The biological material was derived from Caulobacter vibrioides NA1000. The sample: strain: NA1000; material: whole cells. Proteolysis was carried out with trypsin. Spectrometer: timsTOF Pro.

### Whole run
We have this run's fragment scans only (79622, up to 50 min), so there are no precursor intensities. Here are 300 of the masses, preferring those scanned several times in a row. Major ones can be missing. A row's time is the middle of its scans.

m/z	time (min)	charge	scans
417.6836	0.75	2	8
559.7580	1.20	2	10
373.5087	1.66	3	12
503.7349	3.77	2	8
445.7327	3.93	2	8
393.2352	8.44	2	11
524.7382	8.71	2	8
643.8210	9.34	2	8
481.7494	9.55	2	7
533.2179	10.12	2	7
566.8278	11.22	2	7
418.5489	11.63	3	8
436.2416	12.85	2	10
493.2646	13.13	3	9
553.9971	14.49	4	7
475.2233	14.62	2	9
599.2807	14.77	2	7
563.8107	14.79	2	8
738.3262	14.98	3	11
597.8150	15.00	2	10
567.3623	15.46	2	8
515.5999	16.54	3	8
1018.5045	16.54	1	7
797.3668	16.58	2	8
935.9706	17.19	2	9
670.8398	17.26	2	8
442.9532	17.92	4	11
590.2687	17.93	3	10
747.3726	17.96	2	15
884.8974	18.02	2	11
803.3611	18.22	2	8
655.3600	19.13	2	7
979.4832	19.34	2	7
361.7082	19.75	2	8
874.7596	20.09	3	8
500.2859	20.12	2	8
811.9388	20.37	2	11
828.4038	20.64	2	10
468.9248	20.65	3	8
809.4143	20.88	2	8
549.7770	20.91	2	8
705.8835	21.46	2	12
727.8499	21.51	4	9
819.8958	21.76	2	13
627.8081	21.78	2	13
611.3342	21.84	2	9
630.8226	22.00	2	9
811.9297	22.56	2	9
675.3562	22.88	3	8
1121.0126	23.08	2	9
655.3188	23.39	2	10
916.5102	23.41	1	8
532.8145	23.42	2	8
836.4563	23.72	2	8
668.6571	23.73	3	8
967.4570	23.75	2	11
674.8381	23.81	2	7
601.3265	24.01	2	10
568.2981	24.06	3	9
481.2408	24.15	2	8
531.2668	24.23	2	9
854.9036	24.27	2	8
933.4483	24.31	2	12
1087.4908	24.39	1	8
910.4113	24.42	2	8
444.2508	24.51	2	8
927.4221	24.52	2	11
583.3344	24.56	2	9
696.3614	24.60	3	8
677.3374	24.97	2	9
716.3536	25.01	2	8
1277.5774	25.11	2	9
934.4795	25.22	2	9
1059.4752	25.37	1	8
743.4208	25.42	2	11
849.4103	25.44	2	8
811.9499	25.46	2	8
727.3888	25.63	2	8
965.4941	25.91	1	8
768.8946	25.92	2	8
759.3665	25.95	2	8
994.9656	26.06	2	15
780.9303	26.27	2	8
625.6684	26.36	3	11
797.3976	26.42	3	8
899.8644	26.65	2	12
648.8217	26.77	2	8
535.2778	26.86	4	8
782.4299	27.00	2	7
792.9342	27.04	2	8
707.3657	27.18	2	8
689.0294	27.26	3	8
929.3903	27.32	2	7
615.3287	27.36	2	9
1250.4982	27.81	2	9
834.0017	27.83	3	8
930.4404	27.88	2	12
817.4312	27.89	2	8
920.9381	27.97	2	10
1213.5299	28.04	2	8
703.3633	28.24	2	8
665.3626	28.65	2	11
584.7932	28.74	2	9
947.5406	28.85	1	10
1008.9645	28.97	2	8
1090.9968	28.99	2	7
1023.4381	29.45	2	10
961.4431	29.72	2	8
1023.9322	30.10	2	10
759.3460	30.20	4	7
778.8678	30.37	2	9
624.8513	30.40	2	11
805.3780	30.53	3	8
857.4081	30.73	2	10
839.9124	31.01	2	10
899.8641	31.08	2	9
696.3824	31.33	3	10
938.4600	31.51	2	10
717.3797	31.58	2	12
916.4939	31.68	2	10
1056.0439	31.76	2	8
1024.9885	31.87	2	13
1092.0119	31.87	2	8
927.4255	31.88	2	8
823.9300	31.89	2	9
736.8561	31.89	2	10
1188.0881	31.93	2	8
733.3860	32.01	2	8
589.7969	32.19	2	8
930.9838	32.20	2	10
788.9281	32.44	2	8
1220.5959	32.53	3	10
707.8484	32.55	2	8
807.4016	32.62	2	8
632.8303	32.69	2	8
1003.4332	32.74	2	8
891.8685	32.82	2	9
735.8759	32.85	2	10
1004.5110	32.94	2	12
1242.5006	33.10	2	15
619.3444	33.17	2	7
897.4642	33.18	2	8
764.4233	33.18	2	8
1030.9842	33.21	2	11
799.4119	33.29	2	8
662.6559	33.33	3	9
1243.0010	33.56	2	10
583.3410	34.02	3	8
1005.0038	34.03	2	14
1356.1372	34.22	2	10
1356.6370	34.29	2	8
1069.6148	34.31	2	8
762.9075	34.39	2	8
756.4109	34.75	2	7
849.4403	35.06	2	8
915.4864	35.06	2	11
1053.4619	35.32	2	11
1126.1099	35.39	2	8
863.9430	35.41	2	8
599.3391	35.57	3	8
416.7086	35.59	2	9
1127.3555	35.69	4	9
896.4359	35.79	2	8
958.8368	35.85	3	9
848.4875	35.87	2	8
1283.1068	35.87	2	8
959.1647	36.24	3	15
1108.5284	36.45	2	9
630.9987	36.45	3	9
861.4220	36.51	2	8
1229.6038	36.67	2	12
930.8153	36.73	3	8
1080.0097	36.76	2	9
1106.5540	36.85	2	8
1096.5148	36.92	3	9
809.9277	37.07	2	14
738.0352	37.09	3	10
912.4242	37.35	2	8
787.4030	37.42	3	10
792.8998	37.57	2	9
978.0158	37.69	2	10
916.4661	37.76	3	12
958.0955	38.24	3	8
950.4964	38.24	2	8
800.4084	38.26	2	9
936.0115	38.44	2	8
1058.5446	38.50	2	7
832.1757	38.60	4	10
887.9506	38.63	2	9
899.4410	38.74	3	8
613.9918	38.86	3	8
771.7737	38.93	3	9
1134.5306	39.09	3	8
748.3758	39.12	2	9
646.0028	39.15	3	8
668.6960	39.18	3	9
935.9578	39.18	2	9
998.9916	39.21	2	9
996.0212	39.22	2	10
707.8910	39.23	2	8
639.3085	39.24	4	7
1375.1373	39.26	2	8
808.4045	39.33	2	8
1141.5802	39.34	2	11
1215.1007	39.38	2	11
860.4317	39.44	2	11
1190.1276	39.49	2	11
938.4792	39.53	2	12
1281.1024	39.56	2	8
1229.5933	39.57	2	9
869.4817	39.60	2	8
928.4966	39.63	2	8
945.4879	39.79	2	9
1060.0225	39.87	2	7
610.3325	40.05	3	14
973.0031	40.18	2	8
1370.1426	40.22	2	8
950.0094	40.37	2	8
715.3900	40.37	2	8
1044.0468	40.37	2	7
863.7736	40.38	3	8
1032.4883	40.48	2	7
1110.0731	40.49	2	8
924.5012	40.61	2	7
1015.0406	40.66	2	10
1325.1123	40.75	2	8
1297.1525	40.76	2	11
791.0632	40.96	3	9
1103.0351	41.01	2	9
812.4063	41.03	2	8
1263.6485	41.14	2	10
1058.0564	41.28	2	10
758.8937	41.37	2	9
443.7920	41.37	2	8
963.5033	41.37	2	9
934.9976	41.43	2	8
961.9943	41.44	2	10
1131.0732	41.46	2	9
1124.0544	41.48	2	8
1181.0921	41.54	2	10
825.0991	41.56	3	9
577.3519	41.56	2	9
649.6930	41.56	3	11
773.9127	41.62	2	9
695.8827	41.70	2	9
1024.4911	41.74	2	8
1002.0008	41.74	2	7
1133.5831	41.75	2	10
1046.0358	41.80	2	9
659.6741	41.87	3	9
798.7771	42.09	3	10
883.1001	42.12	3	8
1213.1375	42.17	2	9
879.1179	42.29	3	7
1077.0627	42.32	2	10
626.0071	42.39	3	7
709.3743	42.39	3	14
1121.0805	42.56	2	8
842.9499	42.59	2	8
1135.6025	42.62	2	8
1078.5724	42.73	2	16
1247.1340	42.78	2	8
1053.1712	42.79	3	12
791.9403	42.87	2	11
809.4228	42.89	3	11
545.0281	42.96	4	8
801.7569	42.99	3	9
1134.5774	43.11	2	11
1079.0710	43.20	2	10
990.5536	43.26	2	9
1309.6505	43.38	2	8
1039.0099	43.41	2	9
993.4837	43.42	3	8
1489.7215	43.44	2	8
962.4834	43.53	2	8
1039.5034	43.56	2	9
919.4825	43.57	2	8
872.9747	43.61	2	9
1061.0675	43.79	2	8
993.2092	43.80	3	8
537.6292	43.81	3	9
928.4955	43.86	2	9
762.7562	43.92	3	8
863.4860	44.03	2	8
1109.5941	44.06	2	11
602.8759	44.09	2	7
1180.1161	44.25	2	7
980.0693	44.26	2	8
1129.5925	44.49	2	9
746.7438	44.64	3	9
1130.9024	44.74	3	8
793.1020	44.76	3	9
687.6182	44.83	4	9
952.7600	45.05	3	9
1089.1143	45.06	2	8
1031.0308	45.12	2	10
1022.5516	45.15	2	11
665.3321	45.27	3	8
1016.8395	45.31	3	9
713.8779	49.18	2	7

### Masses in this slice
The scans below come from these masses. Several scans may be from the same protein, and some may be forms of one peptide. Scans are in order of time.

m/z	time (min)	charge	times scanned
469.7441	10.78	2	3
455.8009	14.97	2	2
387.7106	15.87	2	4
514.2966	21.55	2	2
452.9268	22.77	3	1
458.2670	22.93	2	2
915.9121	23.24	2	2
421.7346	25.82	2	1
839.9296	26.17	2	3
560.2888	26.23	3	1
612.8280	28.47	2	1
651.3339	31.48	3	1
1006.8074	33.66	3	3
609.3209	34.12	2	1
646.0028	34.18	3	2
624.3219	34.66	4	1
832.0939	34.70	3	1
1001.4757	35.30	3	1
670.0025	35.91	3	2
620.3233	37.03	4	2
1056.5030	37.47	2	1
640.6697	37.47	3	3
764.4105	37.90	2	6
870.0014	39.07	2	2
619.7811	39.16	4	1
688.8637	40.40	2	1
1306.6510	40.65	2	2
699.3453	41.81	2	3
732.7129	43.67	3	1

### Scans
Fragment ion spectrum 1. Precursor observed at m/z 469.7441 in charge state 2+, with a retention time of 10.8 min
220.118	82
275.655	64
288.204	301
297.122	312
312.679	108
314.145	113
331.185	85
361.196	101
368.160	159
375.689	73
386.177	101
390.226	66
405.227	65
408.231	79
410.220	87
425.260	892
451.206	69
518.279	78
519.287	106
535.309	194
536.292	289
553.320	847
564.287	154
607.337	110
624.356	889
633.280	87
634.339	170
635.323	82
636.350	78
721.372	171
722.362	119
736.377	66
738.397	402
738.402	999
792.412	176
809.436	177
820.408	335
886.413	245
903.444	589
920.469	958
Peptide: EANAQHLR
Certainty: 0.99
Runners-up: none found
Peak identities: y2 (288.204) | y3 (425.260) | y4 (553.320) | y5 (624.356) | y5²⁺ (312.679) | y6 (738.402) | y7 (809.436) | y7²⁺ (405.227) | y3-NH3 (408.231) | y4-H2O (535.309) | y4-NH3 (536.292) | y5-NH3 (607.337) | y6-NH3 (721.372) | y6-NH3²⁺ (361.196) | y7-NH3 (792.412) | b3-H2O (297.122) | b4-H2O (368.160) | b6-H2O (633.280) | internal NAQ (314.145) | internal NAQH (451.206)

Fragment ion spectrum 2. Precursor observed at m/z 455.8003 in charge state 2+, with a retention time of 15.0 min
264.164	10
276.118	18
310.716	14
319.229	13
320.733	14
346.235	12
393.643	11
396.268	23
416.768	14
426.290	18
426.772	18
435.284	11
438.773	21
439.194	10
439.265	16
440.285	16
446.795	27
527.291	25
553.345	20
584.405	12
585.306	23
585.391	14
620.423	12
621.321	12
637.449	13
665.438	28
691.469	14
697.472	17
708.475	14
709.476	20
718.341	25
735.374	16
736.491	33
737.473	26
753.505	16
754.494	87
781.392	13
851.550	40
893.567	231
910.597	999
Peptide: RGLKPLAR
Certainty: 0.90
Runners-up: none found
Peak identities: y6 (697.472) | y7 (754.494) | b6 (665.438) | b7 (736.491) | y4-NH3 (439.265) | y7-NH3 (737.473) | a6 (637.449) | p-H2O²⁺ (446.795) | p (910.597)

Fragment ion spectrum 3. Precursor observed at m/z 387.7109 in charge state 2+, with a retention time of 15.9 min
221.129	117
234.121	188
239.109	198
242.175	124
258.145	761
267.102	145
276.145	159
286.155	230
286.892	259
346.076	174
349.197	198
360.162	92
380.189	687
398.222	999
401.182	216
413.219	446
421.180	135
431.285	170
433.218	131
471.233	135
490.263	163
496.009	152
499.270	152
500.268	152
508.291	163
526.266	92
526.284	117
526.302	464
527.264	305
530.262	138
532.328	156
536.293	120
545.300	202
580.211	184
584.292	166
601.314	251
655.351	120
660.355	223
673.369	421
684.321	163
Peptide: unidentified

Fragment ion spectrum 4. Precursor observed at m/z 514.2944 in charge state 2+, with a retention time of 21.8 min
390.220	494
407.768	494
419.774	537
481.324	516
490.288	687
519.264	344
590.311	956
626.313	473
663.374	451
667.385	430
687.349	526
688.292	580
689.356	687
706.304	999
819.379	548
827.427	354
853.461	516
Peptide: ALRPASAWR
Certainty: 0.99
Runners-up: none found
Peak identities: y4 (519.264) | y6 (687.349) | b7 (667.385) | b8 (853.461)

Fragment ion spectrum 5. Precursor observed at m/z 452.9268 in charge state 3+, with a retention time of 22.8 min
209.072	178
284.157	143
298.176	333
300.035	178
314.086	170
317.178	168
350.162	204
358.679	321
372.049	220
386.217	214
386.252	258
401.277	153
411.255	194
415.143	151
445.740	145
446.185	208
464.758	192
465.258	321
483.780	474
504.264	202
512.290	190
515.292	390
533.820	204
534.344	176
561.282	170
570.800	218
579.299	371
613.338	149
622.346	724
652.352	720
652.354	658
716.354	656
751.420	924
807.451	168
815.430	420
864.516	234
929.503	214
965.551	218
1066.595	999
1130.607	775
Peptide: ILTTLVHEM(+15.99)KR
Certainty: 0.99
Runners-up: none found
Peak identities: y4 (579.299) | y5 (716.354) | y5²⁺ (358.679) | y6 (815.430) | y7²⁺ (464.758) | y8²⁺ (515.292) | y9 (1130.607) | y10²⁺ (622.346) | y3-CH4SO (386.252) | y4-H2O (561.282) | y5-CH4SO (652.354) | y5-NH3²⁺ (350.162) | y7-CH4SO (864.516) | y10-H2O²⁺ (613.338) | b4-H2O (411.255)

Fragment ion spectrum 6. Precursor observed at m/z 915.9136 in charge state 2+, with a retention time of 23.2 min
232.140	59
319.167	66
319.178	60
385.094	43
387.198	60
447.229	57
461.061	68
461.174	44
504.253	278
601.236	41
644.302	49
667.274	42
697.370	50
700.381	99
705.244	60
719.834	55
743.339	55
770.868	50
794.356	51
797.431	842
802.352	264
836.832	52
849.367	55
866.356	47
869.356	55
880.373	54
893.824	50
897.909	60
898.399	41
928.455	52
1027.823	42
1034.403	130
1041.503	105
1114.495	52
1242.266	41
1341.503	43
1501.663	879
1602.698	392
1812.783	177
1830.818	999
Peptide: VETPDTM(+15.99)DEPPVGQSGR
Certainty: 0.99
Runners-up: none found
Peak identities: y2 (232.140) | y3 (319.178) | y4 (447.229) | y5 (504.253) | y7 (700.381) | y8 (797.431) | y10 (1041.503) | y14 (1501.663) | y15 (1602.698) | b9 (1034.403) | p (1830.818) | internal PDTM(+15.99) (461.174) | internal PDTM(+15.99)DE (705.244)

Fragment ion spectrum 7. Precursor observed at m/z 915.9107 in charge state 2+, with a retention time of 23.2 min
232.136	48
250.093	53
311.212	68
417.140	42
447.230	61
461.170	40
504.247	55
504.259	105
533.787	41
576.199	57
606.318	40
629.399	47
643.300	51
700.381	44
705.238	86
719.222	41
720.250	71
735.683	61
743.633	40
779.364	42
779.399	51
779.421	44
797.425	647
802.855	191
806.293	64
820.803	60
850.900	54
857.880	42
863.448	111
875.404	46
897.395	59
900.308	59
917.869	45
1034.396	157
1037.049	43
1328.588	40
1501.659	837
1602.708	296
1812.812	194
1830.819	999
Same precursor as scan 6 and at about the same time. Recurring here: scan 6's b9, y4, y5, y7, y8, y14 and y15.
Peptide: VETPDTM(+15.99)DEPPVGQSGR
Certainty: 0.90
Runners-up: none found
Peak identities: y4 (447.230) | y5 (504.247) | y7 (700.381) | y8 (797.425) | y14 (1501.659) | y15 (1602.708) | b6 (643.300) | b9 (1034.396) | y8-H2O (779.421) | p (1830.819) | internal PDTM(+15.99) (461.170) | internal PDTM(+15.99)D (576.199) | internal PDTM(+15.99)DE (705.238)

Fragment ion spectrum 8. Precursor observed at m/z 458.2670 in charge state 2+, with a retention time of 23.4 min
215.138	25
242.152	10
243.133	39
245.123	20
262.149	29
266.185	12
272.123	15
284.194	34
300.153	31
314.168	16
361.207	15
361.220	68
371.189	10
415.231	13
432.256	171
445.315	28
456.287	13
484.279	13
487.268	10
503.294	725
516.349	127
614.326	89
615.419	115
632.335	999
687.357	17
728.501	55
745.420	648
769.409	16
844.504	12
Peptide: AVIEAAVSR
Certainty: 0.99
Runners-up: none found
Peak identities: y2 (262.149) | y3 (361.220) | y4 (432.256) | y5 (503.294) | y6 (632.335) | y7 (745.420) | y8 (844.504) | b3 (284.194) | b5 (484.279) | y2-NH3 (245.123) | y4-NH3 (415.231) | y6-H2O (614.326) | b3-H2O (266.185) | internal IE-CO (215.138) | internal AAV (242.152) | internal IE (243.133) | internal EAA (272.123)
Likely interfering peptide: DALVAGLKK (2+), giving b3 (300.153) | y4 (445.315) | y5 (516.349) | y6 (615.419) | y7 (728.501)

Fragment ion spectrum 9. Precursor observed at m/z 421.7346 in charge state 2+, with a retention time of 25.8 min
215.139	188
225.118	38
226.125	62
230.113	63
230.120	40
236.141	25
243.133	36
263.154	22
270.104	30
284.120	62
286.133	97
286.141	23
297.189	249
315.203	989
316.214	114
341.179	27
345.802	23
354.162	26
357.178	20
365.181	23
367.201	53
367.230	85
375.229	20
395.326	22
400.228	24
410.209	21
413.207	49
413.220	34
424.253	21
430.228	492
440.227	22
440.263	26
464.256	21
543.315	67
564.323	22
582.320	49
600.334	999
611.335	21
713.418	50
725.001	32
Peptide: ELGLDPAK
Certainty: 0.99
Runners-up: none found
Peak identities: y3 (315.203) | y4 (430.228) | y5 (543.315) | y6 (600.334) | y7 (713.418) | b2 (243.133) | y3-H2O (297.189) | y4-NH3 (413.207) | y5-H2O²⁺ (263.154) | y6-H2O (582.320) | a2 (215.139) | p-NH3²⁺ (413.220) | internal GLD (286.141)

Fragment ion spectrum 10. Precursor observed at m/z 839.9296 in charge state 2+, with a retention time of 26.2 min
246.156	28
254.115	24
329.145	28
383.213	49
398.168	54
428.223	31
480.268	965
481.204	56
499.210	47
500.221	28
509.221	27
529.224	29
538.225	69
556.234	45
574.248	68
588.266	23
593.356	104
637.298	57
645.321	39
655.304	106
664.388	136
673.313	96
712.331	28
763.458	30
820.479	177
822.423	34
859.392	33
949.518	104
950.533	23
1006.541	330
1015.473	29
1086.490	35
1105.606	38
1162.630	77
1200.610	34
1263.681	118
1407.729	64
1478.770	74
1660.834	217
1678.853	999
Peptide: EAAGSTGVGEGVAIPHAR
Certainty: 0.99
Runners-up: none found
Peak identities: y2 (246.156) | y3 (383.213) | y4 (480.268) | y5 (593.356) | y6 (664.388) | y7 (763.458) | y8 (820.479) | y9 (949.518) | y10 (1006.541) | y11 (1105.606) | y12 (1162.630) | y13 (1263.681) | y15 (1407.729) | y16 (1478.770) | b4 (329.145) | b7 (574.248) | b8 (673.313) | b12 (1015.473) | b3-H2O (254.115) | b5-H2O (398.168) | b6-H2O (499.210) | b7-H2O (556.234) | b8-H2O (655.304) | b9-H2O (712.331) | a8 (645.321) | p (1678.853)

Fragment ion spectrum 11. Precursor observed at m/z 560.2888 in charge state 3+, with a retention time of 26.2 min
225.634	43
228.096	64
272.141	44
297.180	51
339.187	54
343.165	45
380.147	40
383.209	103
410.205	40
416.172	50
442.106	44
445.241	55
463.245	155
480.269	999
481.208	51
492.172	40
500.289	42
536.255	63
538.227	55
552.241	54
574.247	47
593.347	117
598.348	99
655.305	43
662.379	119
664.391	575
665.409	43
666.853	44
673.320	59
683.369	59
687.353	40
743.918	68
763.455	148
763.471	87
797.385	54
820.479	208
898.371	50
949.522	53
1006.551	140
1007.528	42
The same neutral mass as scan 10, at another charge and at about the same time. The peaks in common include scan 10's y3, y4, y5, y6, y7, y8, y9 and y10.
Peptide: EAAGSTGVGEGVAIPHAR
Certainty: 0.99
Runners-up: none found
Peak identities: y3 (383.209) | y4 (480.269) | y5 (593.347) | y5²⁺ (297.180) | y6 (664.391) | y7 (763.455) | y8 (820.479) | y9 (949.522) | y10 (1006.551) | b5 (416.172) | b7 (574.247) | b8 (673.320) | y4-NH3 (463.245) | y14-H2O²⁺ (666.853) | b8-H2O (655.305)

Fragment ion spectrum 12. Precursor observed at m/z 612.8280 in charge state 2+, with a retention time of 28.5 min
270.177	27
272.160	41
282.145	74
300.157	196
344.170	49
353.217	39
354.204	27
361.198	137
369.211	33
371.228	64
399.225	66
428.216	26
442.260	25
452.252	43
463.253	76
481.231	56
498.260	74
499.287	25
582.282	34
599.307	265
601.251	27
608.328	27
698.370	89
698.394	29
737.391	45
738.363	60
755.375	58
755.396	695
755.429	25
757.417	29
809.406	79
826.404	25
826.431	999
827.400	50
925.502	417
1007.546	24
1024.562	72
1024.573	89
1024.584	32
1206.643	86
Peptide: EAVVAGVTHWR
Certainty: 0.99
Runners-up: none found
Peak identities: y2 (361.198) | y3 (498.260) | y4 (599.307) | y5 (698.370) | y6 (755.396) | y7 (826.431) | y8 (925.502) | y8²⁺ (463.253) | y9 (1024.573) | b3 (300.157) | b4 (399.225) | y2-NH3 (344.170) | y3-NH3 (481.231) | y4-NH3 (582.282) | y6-H2O (737.391) | y6-NH3 (738.363) | y7-NH3 (809.406) | y9-NH3 (1007.546) | b3-H2O (282.145) | b5-H2O (452.252) | a3 (272.160) | a4 (371.228)

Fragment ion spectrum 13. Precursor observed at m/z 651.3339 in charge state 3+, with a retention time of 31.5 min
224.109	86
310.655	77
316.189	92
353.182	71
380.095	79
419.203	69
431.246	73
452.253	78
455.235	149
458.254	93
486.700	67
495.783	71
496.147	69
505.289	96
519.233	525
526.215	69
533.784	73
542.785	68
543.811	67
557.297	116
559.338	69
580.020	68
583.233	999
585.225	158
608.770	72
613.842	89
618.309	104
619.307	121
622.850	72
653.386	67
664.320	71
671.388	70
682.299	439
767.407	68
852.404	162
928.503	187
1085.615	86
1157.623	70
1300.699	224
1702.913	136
Peptide: ANPPHVGVVGATGLVGGM(+15.99)M(+15.99)R
Certainty: 0.90
Runners-up: none found
Peak identities: y4 (526.215) | y5 (583.233) | y6 (682.299) | y8 (852.404) | b10 (928.503) | b13 (1157.623) | y5-CH4SO (519.233) | y18-CH4SO (1702.913)

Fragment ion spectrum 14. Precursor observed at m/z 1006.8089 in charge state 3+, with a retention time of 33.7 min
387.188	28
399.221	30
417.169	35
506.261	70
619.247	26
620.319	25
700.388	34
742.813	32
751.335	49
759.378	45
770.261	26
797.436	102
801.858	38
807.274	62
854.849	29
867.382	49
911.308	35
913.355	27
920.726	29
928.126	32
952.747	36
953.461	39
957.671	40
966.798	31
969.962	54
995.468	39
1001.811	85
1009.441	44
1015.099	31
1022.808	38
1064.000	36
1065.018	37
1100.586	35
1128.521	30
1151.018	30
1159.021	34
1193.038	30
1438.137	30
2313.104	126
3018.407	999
Peptide: ATFGELSGEPAKVETPDTM(+15.99)DEPPVGQSGR
Certainty: 0.60
Runners-up: none of these, 0.40
Peak identities: y8 (797.436) | y8²⁺ (399.221) | y14²⁺ (751.335) | y15²⁺ (801.858) | y20²⁺ (1064.000) | y21²⁺ (1128.521) | y22 (2313.104) | b15²⁺ (759.378) | y14-NH3²⁺ (742.813) | b22-H2O²⁺ (1151.018) | p (3018.407)

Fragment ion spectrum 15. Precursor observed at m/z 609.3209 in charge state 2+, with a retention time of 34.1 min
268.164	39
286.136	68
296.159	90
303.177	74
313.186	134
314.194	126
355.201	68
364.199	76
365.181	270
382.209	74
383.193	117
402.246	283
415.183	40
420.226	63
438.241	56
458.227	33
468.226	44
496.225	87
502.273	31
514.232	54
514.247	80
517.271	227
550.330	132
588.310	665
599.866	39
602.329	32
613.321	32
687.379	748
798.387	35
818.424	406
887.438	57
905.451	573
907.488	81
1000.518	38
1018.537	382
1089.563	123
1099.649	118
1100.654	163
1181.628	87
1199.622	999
Peptide: QALSMVADVAGR
Certainty: 0.99
Runners-up: none found
Peak identities: y3 (303.177) | y4 (402.246) | y5 (517.271) | y6 (588.310) | y7 (687.379) | y8 (818.424) | y9 (905.451) | y10 (1018.537) | y11 (1089.563) | b3 (313.186) | y9-H2O (887.438) | y10-H2O (1000.518) | b3-NH3 (296.159) | b4-H2O (382.209) | b4-NH3 (383.193) | b5-NH3 (514.232) | b8-H2O (798.387)

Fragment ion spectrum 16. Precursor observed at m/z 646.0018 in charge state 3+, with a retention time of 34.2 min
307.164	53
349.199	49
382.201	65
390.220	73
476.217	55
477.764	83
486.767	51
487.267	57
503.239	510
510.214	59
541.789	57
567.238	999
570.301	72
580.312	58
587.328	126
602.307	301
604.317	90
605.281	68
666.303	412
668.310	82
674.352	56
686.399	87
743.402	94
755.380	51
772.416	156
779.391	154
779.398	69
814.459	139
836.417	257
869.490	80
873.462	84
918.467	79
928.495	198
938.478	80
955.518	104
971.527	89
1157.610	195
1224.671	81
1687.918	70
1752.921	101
Peptide: ANPPHVGVVGATGLVGGMM(+15.99)R
Certainty: 0.45
Runners-up: ANPPHVGVVGATGLVGGM(+15.99)MR, 0.45
Positional isomers that this scan does not fully resolve.
Peak identities under the best match: y4 (510.214) | y5 (567.238) | y6 (666.303) | y7 (779.391) | y8 (836.417) | b8 (772.416) | b10 (928.495) | b13 (1157.610) | y5-CH4SO (503.239) | y6-CH4SO (602.307) | y9-CH4SO (873.462) | b8-NH3 (755.380) | b12-H2O²⁺ (541.789) | b13-H2O²⁺ (570.301) | internal PPHVGV (587.328)

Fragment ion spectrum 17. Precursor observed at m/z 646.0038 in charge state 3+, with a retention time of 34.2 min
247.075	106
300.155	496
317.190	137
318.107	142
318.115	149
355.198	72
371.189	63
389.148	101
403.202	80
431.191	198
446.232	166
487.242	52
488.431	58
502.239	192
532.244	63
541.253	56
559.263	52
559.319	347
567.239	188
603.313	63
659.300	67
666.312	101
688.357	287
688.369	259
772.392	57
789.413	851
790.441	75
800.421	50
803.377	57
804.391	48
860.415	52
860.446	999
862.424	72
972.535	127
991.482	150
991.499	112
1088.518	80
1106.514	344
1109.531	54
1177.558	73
Peptide: ANPPHVGVVGATGLVGGM(+15.99)MR
Certainty: 0.30
Runners-up: ANPPHVGVVGATGLVGGMM(+15.99)R, 0.25; none of these, 0.45
Positional isomers that this scan does not fully resolve.
Peak identities under the best match: y5 (567.239) | y6 (666.312) | y10-NH3 (991.482) | b6-NH3²⁺ (300.155)
Likely interfering peptide: LADMATELEAAR (2+), giving y3 (317.190) | y5 (559.319) | y7 (789.413) | y8 (860.446) | y10 (1106.514) | y11 (1177.558)

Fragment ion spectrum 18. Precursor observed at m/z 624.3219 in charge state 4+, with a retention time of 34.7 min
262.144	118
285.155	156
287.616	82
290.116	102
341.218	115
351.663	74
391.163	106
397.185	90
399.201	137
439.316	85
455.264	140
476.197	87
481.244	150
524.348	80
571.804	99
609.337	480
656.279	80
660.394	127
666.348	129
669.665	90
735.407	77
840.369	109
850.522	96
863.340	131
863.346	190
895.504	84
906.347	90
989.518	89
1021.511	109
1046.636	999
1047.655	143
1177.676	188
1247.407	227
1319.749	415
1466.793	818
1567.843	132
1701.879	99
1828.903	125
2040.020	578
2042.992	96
Peptide: GIVANPNC(+57.02)TTM(+15.99)AAMPVLKPLHDK
Certainty: 0.90
Runners-up: GIVANPNC(+57.02)TTMAAM(+15.99)PVLKPLHDK, 0.05
Positional isomers that this scan does not fully resolve.
Peak identities under the best match: y2 (262.144) | y3 (399.201) | y5 (609.337) | y7 (850.522) | y9 (1046.636) | y10 (1177.676) | y12 (1319.749) | y13 (1466.793) | y14 (1567.843) | y16 (1828.903) | y18 (2040.020) | b4 (341.218) | b5 (455.264) | b7 (666.348) | internal VAN (285.155) | internal M(+15.99)AA (290.116) | internal TM(+15.99)AA (391.163) | internal ANPN (397.185)

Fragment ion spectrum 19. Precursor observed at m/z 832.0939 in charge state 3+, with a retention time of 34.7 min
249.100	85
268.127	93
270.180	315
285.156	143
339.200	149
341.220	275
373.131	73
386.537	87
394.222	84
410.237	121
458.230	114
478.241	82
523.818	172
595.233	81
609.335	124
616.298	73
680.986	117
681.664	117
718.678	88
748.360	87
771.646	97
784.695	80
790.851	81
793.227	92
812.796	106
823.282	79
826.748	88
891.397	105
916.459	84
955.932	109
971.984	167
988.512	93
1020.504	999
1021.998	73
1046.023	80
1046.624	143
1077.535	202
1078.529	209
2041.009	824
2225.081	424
Same neutral mass as scan 18, at another charge and at about the same time. A modification may sit on another residue here, which would move the fragments between the two sites. The peaks in common include that scan's b4, y5 and y9.
Peptide: GIVANPNC(+57.02)TTMAAM(+15.99)PVLKPLHDK
Certainty: 0.50
Runners-up: GIVANPNC(+57.02)TTM(+15.99)AAMPVLKPLHDK, 0.40
Positional isomers that this scan does not fully resolve.
Peak identities under the best match: y5 (609.335) | y9 (1046.624) | y9²⁺ (523.818) | y17²⁺ (971.984) | y18²⁺ (1020.504) | y19²⁺ (1077.535) | y20 (2225.081) | b3 (270.180) | b4 (341.220) | y18-CH4SO²⁺ (988.512) | internal VAN (285.156)

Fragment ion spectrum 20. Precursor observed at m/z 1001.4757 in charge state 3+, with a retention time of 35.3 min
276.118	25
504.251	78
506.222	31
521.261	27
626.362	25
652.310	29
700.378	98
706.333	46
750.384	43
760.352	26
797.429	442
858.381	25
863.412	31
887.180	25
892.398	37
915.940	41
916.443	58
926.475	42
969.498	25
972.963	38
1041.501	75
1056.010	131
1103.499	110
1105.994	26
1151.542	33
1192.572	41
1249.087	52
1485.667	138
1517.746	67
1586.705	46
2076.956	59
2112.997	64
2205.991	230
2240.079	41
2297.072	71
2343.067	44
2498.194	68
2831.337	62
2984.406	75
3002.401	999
Compared with scan 6, this peptide measures about 1171.59 Da heavier. Shared peaks include scan 6's y5, y7, y8 and y10. Moved by the same mass: scan 6's b9 to 2205.991 (b21 here).
Peptide: ATFGELSGEPAKVETPDTMDEPPVGQSGR
Certainty: 0.99
Runners-up: none found
Peak identities: y5 (504.251) | y7 (700.378) | y8 (797.429) | y9 (926.475) | y10 (1041.501) | y10²⁺ (521.261) | y14 (1485.667) | y15 (1586.705) | y16²⁺ (858.381) | y20²⁺ (1056.010) | y21 (2240.079) | y22 (2297.072) | y23²⁺ (1192.572) | y24²⁺ (1249.087) | b5 (506.222) | b7 (706.333) | b9 (892.398) | b15 (1517.746) | b18²⁺ (915.940) | b20 (2076.956) | b21 (2205.991) | b21²⁺ (1103.499) | b15-H2O²⁺ (750.384) | b19-NH3²⁺ (972.963) | p (3002.401) | b18²⁺ 13C (916.443)

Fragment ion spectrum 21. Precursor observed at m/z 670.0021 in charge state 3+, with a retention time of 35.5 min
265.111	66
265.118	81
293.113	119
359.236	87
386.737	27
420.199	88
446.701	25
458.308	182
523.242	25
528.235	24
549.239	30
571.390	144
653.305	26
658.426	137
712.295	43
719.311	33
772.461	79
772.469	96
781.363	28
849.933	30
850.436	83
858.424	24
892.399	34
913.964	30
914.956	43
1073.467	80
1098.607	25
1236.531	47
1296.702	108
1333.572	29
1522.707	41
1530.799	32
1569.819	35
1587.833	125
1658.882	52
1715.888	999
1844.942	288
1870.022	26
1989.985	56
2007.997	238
Peptide: YEGAGPHPTYYNSLVALR
Certainty: 0.99
Runners-up: none found
Peak identities: y3 (359.236) | y4 (458.308) | y5 (571.390) | y6 (658.426) | y7 (772.469) | y7²⁺ (386.737) | y9 (1098.607) | y11 (1296.702) | y13 (1530.799) | y14 (1587.833) | y15 (1658.882) | y16 (1715.888) | y17 (1844.942) | b2 (293.113) | b7 (712.295) | b10 (1073.467) | b11 (1236.531) | b13²⁺ (719.311) | y14-H2O (1569.819) | y16-NH3²⁺ (849.933) | y17-H2O²⁺ (913.964) | b9-H2O (892.399) | b9-H2O²⁺ (446.701) | b10-H2O²⁺ (528.235) | b12-NH3 (1333.572) | a2 (265.118) | p (2007.997)

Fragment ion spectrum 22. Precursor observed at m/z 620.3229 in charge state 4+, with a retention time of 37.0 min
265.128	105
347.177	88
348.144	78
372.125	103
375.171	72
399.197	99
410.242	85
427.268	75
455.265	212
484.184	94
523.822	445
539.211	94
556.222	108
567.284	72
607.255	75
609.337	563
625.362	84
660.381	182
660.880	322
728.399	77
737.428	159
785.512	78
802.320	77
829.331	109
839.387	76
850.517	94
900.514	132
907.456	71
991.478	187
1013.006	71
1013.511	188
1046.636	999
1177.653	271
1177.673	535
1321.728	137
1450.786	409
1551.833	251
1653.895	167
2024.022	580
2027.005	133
Against scan 18, this peptide measures about 16.00 Da lighter. The peaks in common include that scan's b5, y3, y5, y7, y9 and y10. Moved by the same mass: that scan's y13 to 1450.786, y14 to 1551.833, y18 to 2024.022.
Peptide: GIVANPNC(+57.02)TTMAAMPVLKPLHDK
Certainty: 0.90
Runners-up: none found
Peak identities: y3 (399.197) | y5 (609.337) | y6 (737.428) | y7 (850.517) | y9 (1046.636) | y9²⁺ (523.822) | y10 (1177.673) | y12²⁺ (660.381) | y13 (1450.786) | y14 (1551.833) | y18 (2024.022) | b5 (455.265) | a5 (427.268) | internal TMAA (375.171)

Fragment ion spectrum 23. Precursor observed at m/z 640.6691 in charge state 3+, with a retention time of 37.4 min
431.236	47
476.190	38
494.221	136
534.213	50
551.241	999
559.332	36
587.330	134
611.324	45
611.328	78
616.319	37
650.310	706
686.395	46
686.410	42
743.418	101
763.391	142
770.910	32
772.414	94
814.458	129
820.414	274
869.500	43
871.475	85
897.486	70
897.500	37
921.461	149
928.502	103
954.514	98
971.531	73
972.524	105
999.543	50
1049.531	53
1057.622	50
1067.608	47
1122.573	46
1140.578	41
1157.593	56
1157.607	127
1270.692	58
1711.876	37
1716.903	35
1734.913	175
Against scan 13, the neutral mass is about 31.99 Da lighter. Shared peaks include scan 13's b10 and b13. Moved by the same mass: scan 13's y4 to 494.221, y5 to 551.241, y6 to 650.310, y8 to 820.414.
Peptide: ANPPHVGVVGATGLVGGMMR
Certainty: 0.99
Runners-up: none found
Peak identities: y4 (494.221) | y5 (551.241) | y6 (650.310) | y7 (763.391) | y8 (820.414) | y9 (921.461) | y11 (1049.531) | y16²⁺ (770.910) | y18 (1734.913) | b6 (616.319) | b8 (772.414) | b9 (871.475) | b10 (928.502) | b11 (999.543) | b13 (1157.607) | b14 (1270.692) | y5-NH3 (534.213) | y18-H2O (1716.903) | b13-NH3 (1140.578) | internal PPHVGV (587.330)

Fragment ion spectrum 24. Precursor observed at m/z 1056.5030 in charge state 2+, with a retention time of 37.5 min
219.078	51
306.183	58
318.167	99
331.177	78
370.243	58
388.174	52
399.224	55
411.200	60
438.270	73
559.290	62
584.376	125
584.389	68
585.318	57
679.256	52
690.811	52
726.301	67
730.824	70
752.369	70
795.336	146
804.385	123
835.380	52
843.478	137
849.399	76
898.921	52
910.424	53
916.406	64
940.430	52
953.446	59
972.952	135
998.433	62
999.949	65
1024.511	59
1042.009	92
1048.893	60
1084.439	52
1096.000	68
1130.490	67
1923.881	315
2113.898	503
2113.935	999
Peptide: KGLATLC(+57.02)VGGGM(+15.99)GVAM(+15.99)C(+57.02)VEAV
Certainty: 0.90
Runners-up: none found
Peak identities: y3 (318.167) | y7 (795.336) | b4 (370.243) | b6 (584.376) | b8 (843.478) | b19 (1923.881) | y4-H2O (399.224) | b19-H2O²⁺ (953.446)

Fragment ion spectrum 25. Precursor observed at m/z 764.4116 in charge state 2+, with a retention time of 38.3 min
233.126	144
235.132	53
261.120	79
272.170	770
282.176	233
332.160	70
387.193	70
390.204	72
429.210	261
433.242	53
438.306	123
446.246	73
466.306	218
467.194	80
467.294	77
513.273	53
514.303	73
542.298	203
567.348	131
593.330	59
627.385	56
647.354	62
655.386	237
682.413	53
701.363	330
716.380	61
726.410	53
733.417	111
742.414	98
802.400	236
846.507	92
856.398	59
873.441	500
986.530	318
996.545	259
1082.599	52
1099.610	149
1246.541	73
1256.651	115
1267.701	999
Peptide: PYPAILATGGLSDPR
Certainty: 0.90
Runners-up: none found
Peak identities: y2 (272.170) | y3 (387.193) | y7 (701.363) | y8 (802.400) | y9 (873.441) | y10 (986.530) | y11 (1099.610) | y13 (1267.701) | b2 (261.120) | b4 (429.210) | b5 (542.298) | b6 (655.386) | b7 (726.410) | b13 (1256.651) | y11-NH3 (1082.599) | a2 (233.126) | a5 (514.303) | a6 (627.385) | internal YPA (332.160) | internal PAILAT (567.348)

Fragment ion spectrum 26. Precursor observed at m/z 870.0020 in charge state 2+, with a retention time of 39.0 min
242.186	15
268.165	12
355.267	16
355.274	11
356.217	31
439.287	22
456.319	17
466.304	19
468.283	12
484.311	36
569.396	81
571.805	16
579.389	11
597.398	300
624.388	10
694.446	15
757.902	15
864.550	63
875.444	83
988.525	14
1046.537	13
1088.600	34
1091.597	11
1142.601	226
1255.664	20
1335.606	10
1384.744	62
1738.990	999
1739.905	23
Peptide: KILEIPGLPVSGTC(+57.02)VR
Certainty: 0.90
Runners-up: none found
Peak identities: y8 (875.444) | y9 (988.525) | y11 (1142.601) | y11²⁺ (571.805) | y12 (1255.664) | y13 (1384.744) | b2 (242.186) | b3 (355.267) | b4 (484.311) | b5 (597.398) | b6 (694.446) | b8 (864.550) | b4-H2O (466.304) | b5-H2O (579.389) | a4 (456.319) | p (1738.990) | internal IPG (268.165) | internal ILE (356.217)

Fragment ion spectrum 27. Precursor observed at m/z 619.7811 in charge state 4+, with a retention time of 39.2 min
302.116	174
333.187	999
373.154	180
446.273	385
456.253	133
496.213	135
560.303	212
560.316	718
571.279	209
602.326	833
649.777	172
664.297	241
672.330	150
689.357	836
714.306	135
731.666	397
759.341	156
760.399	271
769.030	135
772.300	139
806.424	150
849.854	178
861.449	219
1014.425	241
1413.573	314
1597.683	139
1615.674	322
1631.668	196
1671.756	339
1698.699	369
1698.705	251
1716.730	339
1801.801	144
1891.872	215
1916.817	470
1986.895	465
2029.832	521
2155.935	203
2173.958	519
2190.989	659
Peptide: DGLWDAFHGYHMGQTAENIASR
Certainty: 0.90
Runners-up: none found
Peak identities: y3 (333.187) | y4 (446.273) | y5 (560.316) | y6 (689.357) | y7 (760.399) | y8 (861.449) | y15 (1671.756) | y19 (2190.989) | b14 (1615.674) | b15 (1716.730) | b17 (1916.817) | y6-NH3 (672.330) | y14-NH3²⁺ (759.341) | y16-NH3 (1801.801) | y18-H2O (1986.895) | y19-NH3 (2173.958) | b14-H2O (1597.683) | b15-H2O (1698.705) | b15-H2O²⁺ (849.854) | internal WD (302.116) | internal WDA (373.154)

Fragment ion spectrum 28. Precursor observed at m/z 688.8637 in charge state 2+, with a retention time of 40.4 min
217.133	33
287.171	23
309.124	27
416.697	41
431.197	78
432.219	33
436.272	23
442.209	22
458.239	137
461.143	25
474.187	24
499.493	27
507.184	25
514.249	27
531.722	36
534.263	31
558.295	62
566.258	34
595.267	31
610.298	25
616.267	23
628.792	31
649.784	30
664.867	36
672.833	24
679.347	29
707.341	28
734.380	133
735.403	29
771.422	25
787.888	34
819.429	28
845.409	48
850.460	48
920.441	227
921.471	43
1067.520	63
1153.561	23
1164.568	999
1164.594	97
Peptide: LVPFGEYLPADR
Certainty: 0.99
Runners-up: none found
Peak identities: y4 (458.239) | y6 (734.380) | y7²⁺ (432.219) | y8 (920.441) | y9 (1067.520) | y9²⁺ (534.263) | y10 (1164.568) | y7-H2O (845.409) | internal PFGE (431.197) | internal PFGEYL (707.341)

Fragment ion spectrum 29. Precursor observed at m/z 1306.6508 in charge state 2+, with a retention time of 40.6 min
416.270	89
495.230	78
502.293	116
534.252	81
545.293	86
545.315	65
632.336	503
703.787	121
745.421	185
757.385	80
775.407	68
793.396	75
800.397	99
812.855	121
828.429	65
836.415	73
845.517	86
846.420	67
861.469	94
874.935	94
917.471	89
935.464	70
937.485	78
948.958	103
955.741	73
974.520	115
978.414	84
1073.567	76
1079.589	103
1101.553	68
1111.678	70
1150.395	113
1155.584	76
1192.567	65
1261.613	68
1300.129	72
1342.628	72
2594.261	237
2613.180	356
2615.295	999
Peptide: LTVSTYQAASGGGM(+15.99)EGIEVLSEQLR
Certainty: 0.60
Runners-up: none of these, 0.40
Peak identities: y5 (632.336) | y6 (745.421) | y17²⁺ (874.935) | b5 (502.293) | b7 (793.396) | b7-H2O (775.407) | b8-H2O (846.420) | b9-H2O (917.471)

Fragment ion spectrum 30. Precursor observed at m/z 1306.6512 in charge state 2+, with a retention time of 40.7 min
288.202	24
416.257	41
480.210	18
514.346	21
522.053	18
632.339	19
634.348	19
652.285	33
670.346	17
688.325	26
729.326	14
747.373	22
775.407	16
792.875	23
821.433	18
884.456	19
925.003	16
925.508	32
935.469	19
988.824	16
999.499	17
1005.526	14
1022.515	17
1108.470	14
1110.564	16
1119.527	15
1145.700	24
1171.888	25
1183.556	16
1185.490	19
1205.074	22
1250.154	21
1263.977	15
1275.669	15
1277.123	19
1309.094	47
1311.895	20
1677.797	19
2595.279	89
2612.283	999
Peptide: LTVSTYQAASGGGM(+15.99)EGIEVLSEQLR
Certainty: 0.60
Runners-up: none of these, 0.40
Peak identities: y2 (288.202) | y3 (416.257) | y5 (632.339) | y16 (1677.797) | b9 (935.469) | b10 (1022.515) | b7-H2O (775.407) | b12-NH3 (1119.527) | p (2612.283)

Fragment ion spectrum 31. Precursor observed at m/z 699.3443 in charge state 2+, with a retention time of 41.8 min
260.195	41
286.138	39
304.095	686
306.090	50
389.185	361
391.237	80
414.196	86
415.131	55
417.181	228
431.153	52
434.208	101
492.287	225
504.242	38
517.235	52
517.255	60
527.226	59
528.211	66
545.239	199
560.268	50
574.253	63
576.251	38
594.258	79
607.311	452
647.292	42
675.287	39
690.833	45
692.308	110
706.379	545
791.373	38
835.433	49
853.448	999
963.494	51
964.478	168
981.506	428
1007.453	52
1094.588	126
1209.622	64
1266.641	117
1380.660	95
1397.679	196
Peptide: MGDLQFVDTMIK
Certainty: 0.99
Runners-up: none found
Peak identities: y2 (260.195) | y3 (391.237) | y4 (492.287) | y5 (607.311) | y6 (706.379) | y7 (853.448) | y8 (981.506) | y9 (1094.588) | y10 (1209.622) | y11 (1266.641) | b3 (304.095) | b4 (417.181) | b5 (545.239) | b6 (692.308) | b7 (791.373) | b9 (1007.453) | y7-H2O (835.433) | y8-H2O (963.494) | y8-NH3 (964.478) | b5-H2O (527.226) | b5-NH3 (528.211) | b6-NH3 (675.287) | a4 (389.185) | p-NH3²⁺ (690.833) | p (1397.679) | internal GDL (286.138) | internal GDLQ (414.196) | internal DLQF (504.242)

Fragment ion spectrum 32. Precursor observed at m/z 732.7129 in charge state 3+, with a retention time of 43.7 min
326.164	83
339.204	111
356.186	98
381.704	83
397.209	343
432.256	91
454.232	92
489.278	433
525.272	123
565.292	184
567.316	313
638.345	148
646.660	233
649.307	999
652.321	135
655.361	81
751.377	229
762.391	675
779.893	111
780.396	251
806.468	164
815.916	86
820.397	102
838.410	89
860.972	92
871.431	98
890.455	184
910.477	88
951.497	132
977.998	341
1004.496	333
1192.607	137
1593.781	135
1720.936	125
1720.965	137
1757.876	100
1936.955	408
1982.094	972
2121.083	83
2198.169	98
Peptide: AGIPVEAPAWSLNQLC(+57.02)GSGLR
Certainty: 0.99
Runners-up: none found
Peak identities: y4 (432.256) | y5 (489.278) | y6 (649.307) | y7 (762.391) | y7²⁺ (381.704) | y8 (890.455) | y9 (1004.496) | y14²⁺ (779.893) | y18²⁺ (977.998) | b4 (339.204) | b6 (567.316) | b7 (638.345) | y16-NH3²⁺ (871.431) | y18-H2O (1936.955) | internal PVEA (397.209)

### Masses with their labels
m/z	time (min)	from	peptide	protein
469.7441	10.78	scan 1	EANAQHLR	Nitrogen regulatory IIA protein (A0A0H3CDT8)
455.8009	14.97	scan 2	RGLKPLAR	Acetyl-CoA acetyltransferase (A0A0H3C5Q0)
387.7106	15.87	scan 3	unknown	-
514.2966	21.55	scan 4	ALRPASAWR	lnt
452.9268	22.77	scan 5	ILTTLVHEM(+15.99)KR	Acetyl-CoA acetyltransferase (A0A0H3C5Q0)
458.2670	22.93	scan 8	AVIEAAVSR	Acetyl-CoA acetyltransferase (A0A0H3C5Q0)
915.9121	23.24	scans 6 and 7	VETPDTM(+15.99)DEPPVGQSGR	Uncharacterized protein (A0A0H3ICZ4)
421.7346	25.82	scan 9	ELGLDPAK	Acetyl-CoA acetyltransferase (A0A0H3C5Q0)
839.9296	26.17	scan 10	EAAGSTGVGEGVAIPHAR	Nitrogen regulatory IIA protein (A0A0H3CDT8)
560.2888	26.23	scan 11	EAAGSTGVGEGVAIPHAR	Nitrogen regulatory IIA protein (A0A0H3CDT8)
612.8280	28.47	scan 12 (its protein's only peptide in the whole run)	EAVVAGVTHWR	Transporter, sodium/bile acid symporter family (A0A0H3C8P0) (rests on one peptide)
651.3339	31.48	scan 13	ANPPHVGVVGATGLVGGM(+15.99)M(+15.99)R	asd
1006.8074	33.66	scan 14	ATFGELSGEPAKVETPDTM(+15.99)DEPPVGQSGR (uncertain)	Uncharacterized protein (A0A0H3ICZ4), if the peptide is right
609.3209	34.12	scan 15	QALSMVADVAGR	Nitrogen regulatory IIA protein (A0A0H3CDT8)
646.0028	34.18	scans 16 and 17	ANPPHVGVVGATGLVGGMM(+15.99)R (site uncertain)	asd
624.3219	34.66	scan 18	GIVANPNC(+57.02)TTM(+15.99)AAMPVLKPLHDK (site uncertain)	asd
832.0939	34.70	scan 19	GIVANPNC(+57.02)TTMAAM(+15.99)PVLKPLHDK (site uncertain)	asd
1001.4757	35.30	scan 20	ATFGELSGEPAKVETPDTMDEPPVGQSGR	Uncharacterized protein (A0A0H3ICZ4)
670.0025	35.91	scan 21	YEGAGPHPTYYNSLVALR	lnt
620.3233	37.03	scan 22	GIVANPNC(+57.02)TTMAAMPVLKPLHDK	asd
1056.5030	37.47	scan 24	KGLATLC(+57.02)VGGGM(+15.99)GVAM(+15.99)C(+57.02)VEAV	Acetyl-CoA acetyltransferase (A0A0H3C5Q0)
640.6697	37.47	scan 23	ANPPHVGVVGATGLVGGMMR	asd
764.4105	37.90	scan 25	PYPAILATGGLSDPR	ptrB
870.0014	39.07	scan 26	KILEIPGLPVSGTC(+57.02)VR	asd
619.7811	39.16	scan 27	DGLWDAFHGYHMGQTAENIASR	Acetyl-CoA acetyltransferase (A0A0H3C5Q0)
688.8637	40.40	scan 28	LVPFGEYLPADR	lnt
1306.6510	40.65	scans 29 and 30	LTVSTYQAASGGGM(+15.99)EGIEVLSEQLR (uncertain)	asd, if the peptide is right
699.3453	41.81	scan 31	MGDLQFVDTMIK	Acetyl-CoA acetyltransferase (A0A0H3C5Q0)
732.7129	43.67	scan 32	AGIPVEAPAWSLNQLC(+57.02)GSGLR	Acetyl-CoA acetyltransferase (A0A0H3C5Q0)

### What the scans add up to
- Scans 1, 10, 11 and 15: 3 peptides of Nitrogen regulatory IIA protein (CCNA_03710, A0A0H3CDT8). These scans cover residues 49-60, 77-94 and 133-140 of its 180 residues.
- Scans 2, 5, 8, 9, 24, 27, 31 and 32: 8 peptides of Acetyl-CoA acetyltransferase (CCNA_00544, A0A0H3C5Q0). These scans cover residues 32-40, 73-93, 133-166, 266-273, 328-335, 356-366 and 371-391 of its 391 residues.
- Scans 4, 21 and 28: 3 peptides of Apolipoprotein N-acyltransferase (lnt, Q9AC16). These scans cover residues 118-126, 312-329 and 346-357 of its 530 residues.
- Scans 6, 7 and 20: 2 peptides of Uncharacterized protein (CCNA_03901, A0A0H3ICZ4). These scans cover residues 76-104 of its 107 residues. Scan 14 may belong here too.
- Scans 13, 16, 18, 19, 22, 23 and 26: 3 peptides of Aspartate-semialdehyde dehydrogenase (asd, A0A0H3CDS9). These scans cover residues 8-27, 130-152 and 240-255 of its 348 residues. Scans 17, 29 and 30 may belong here too.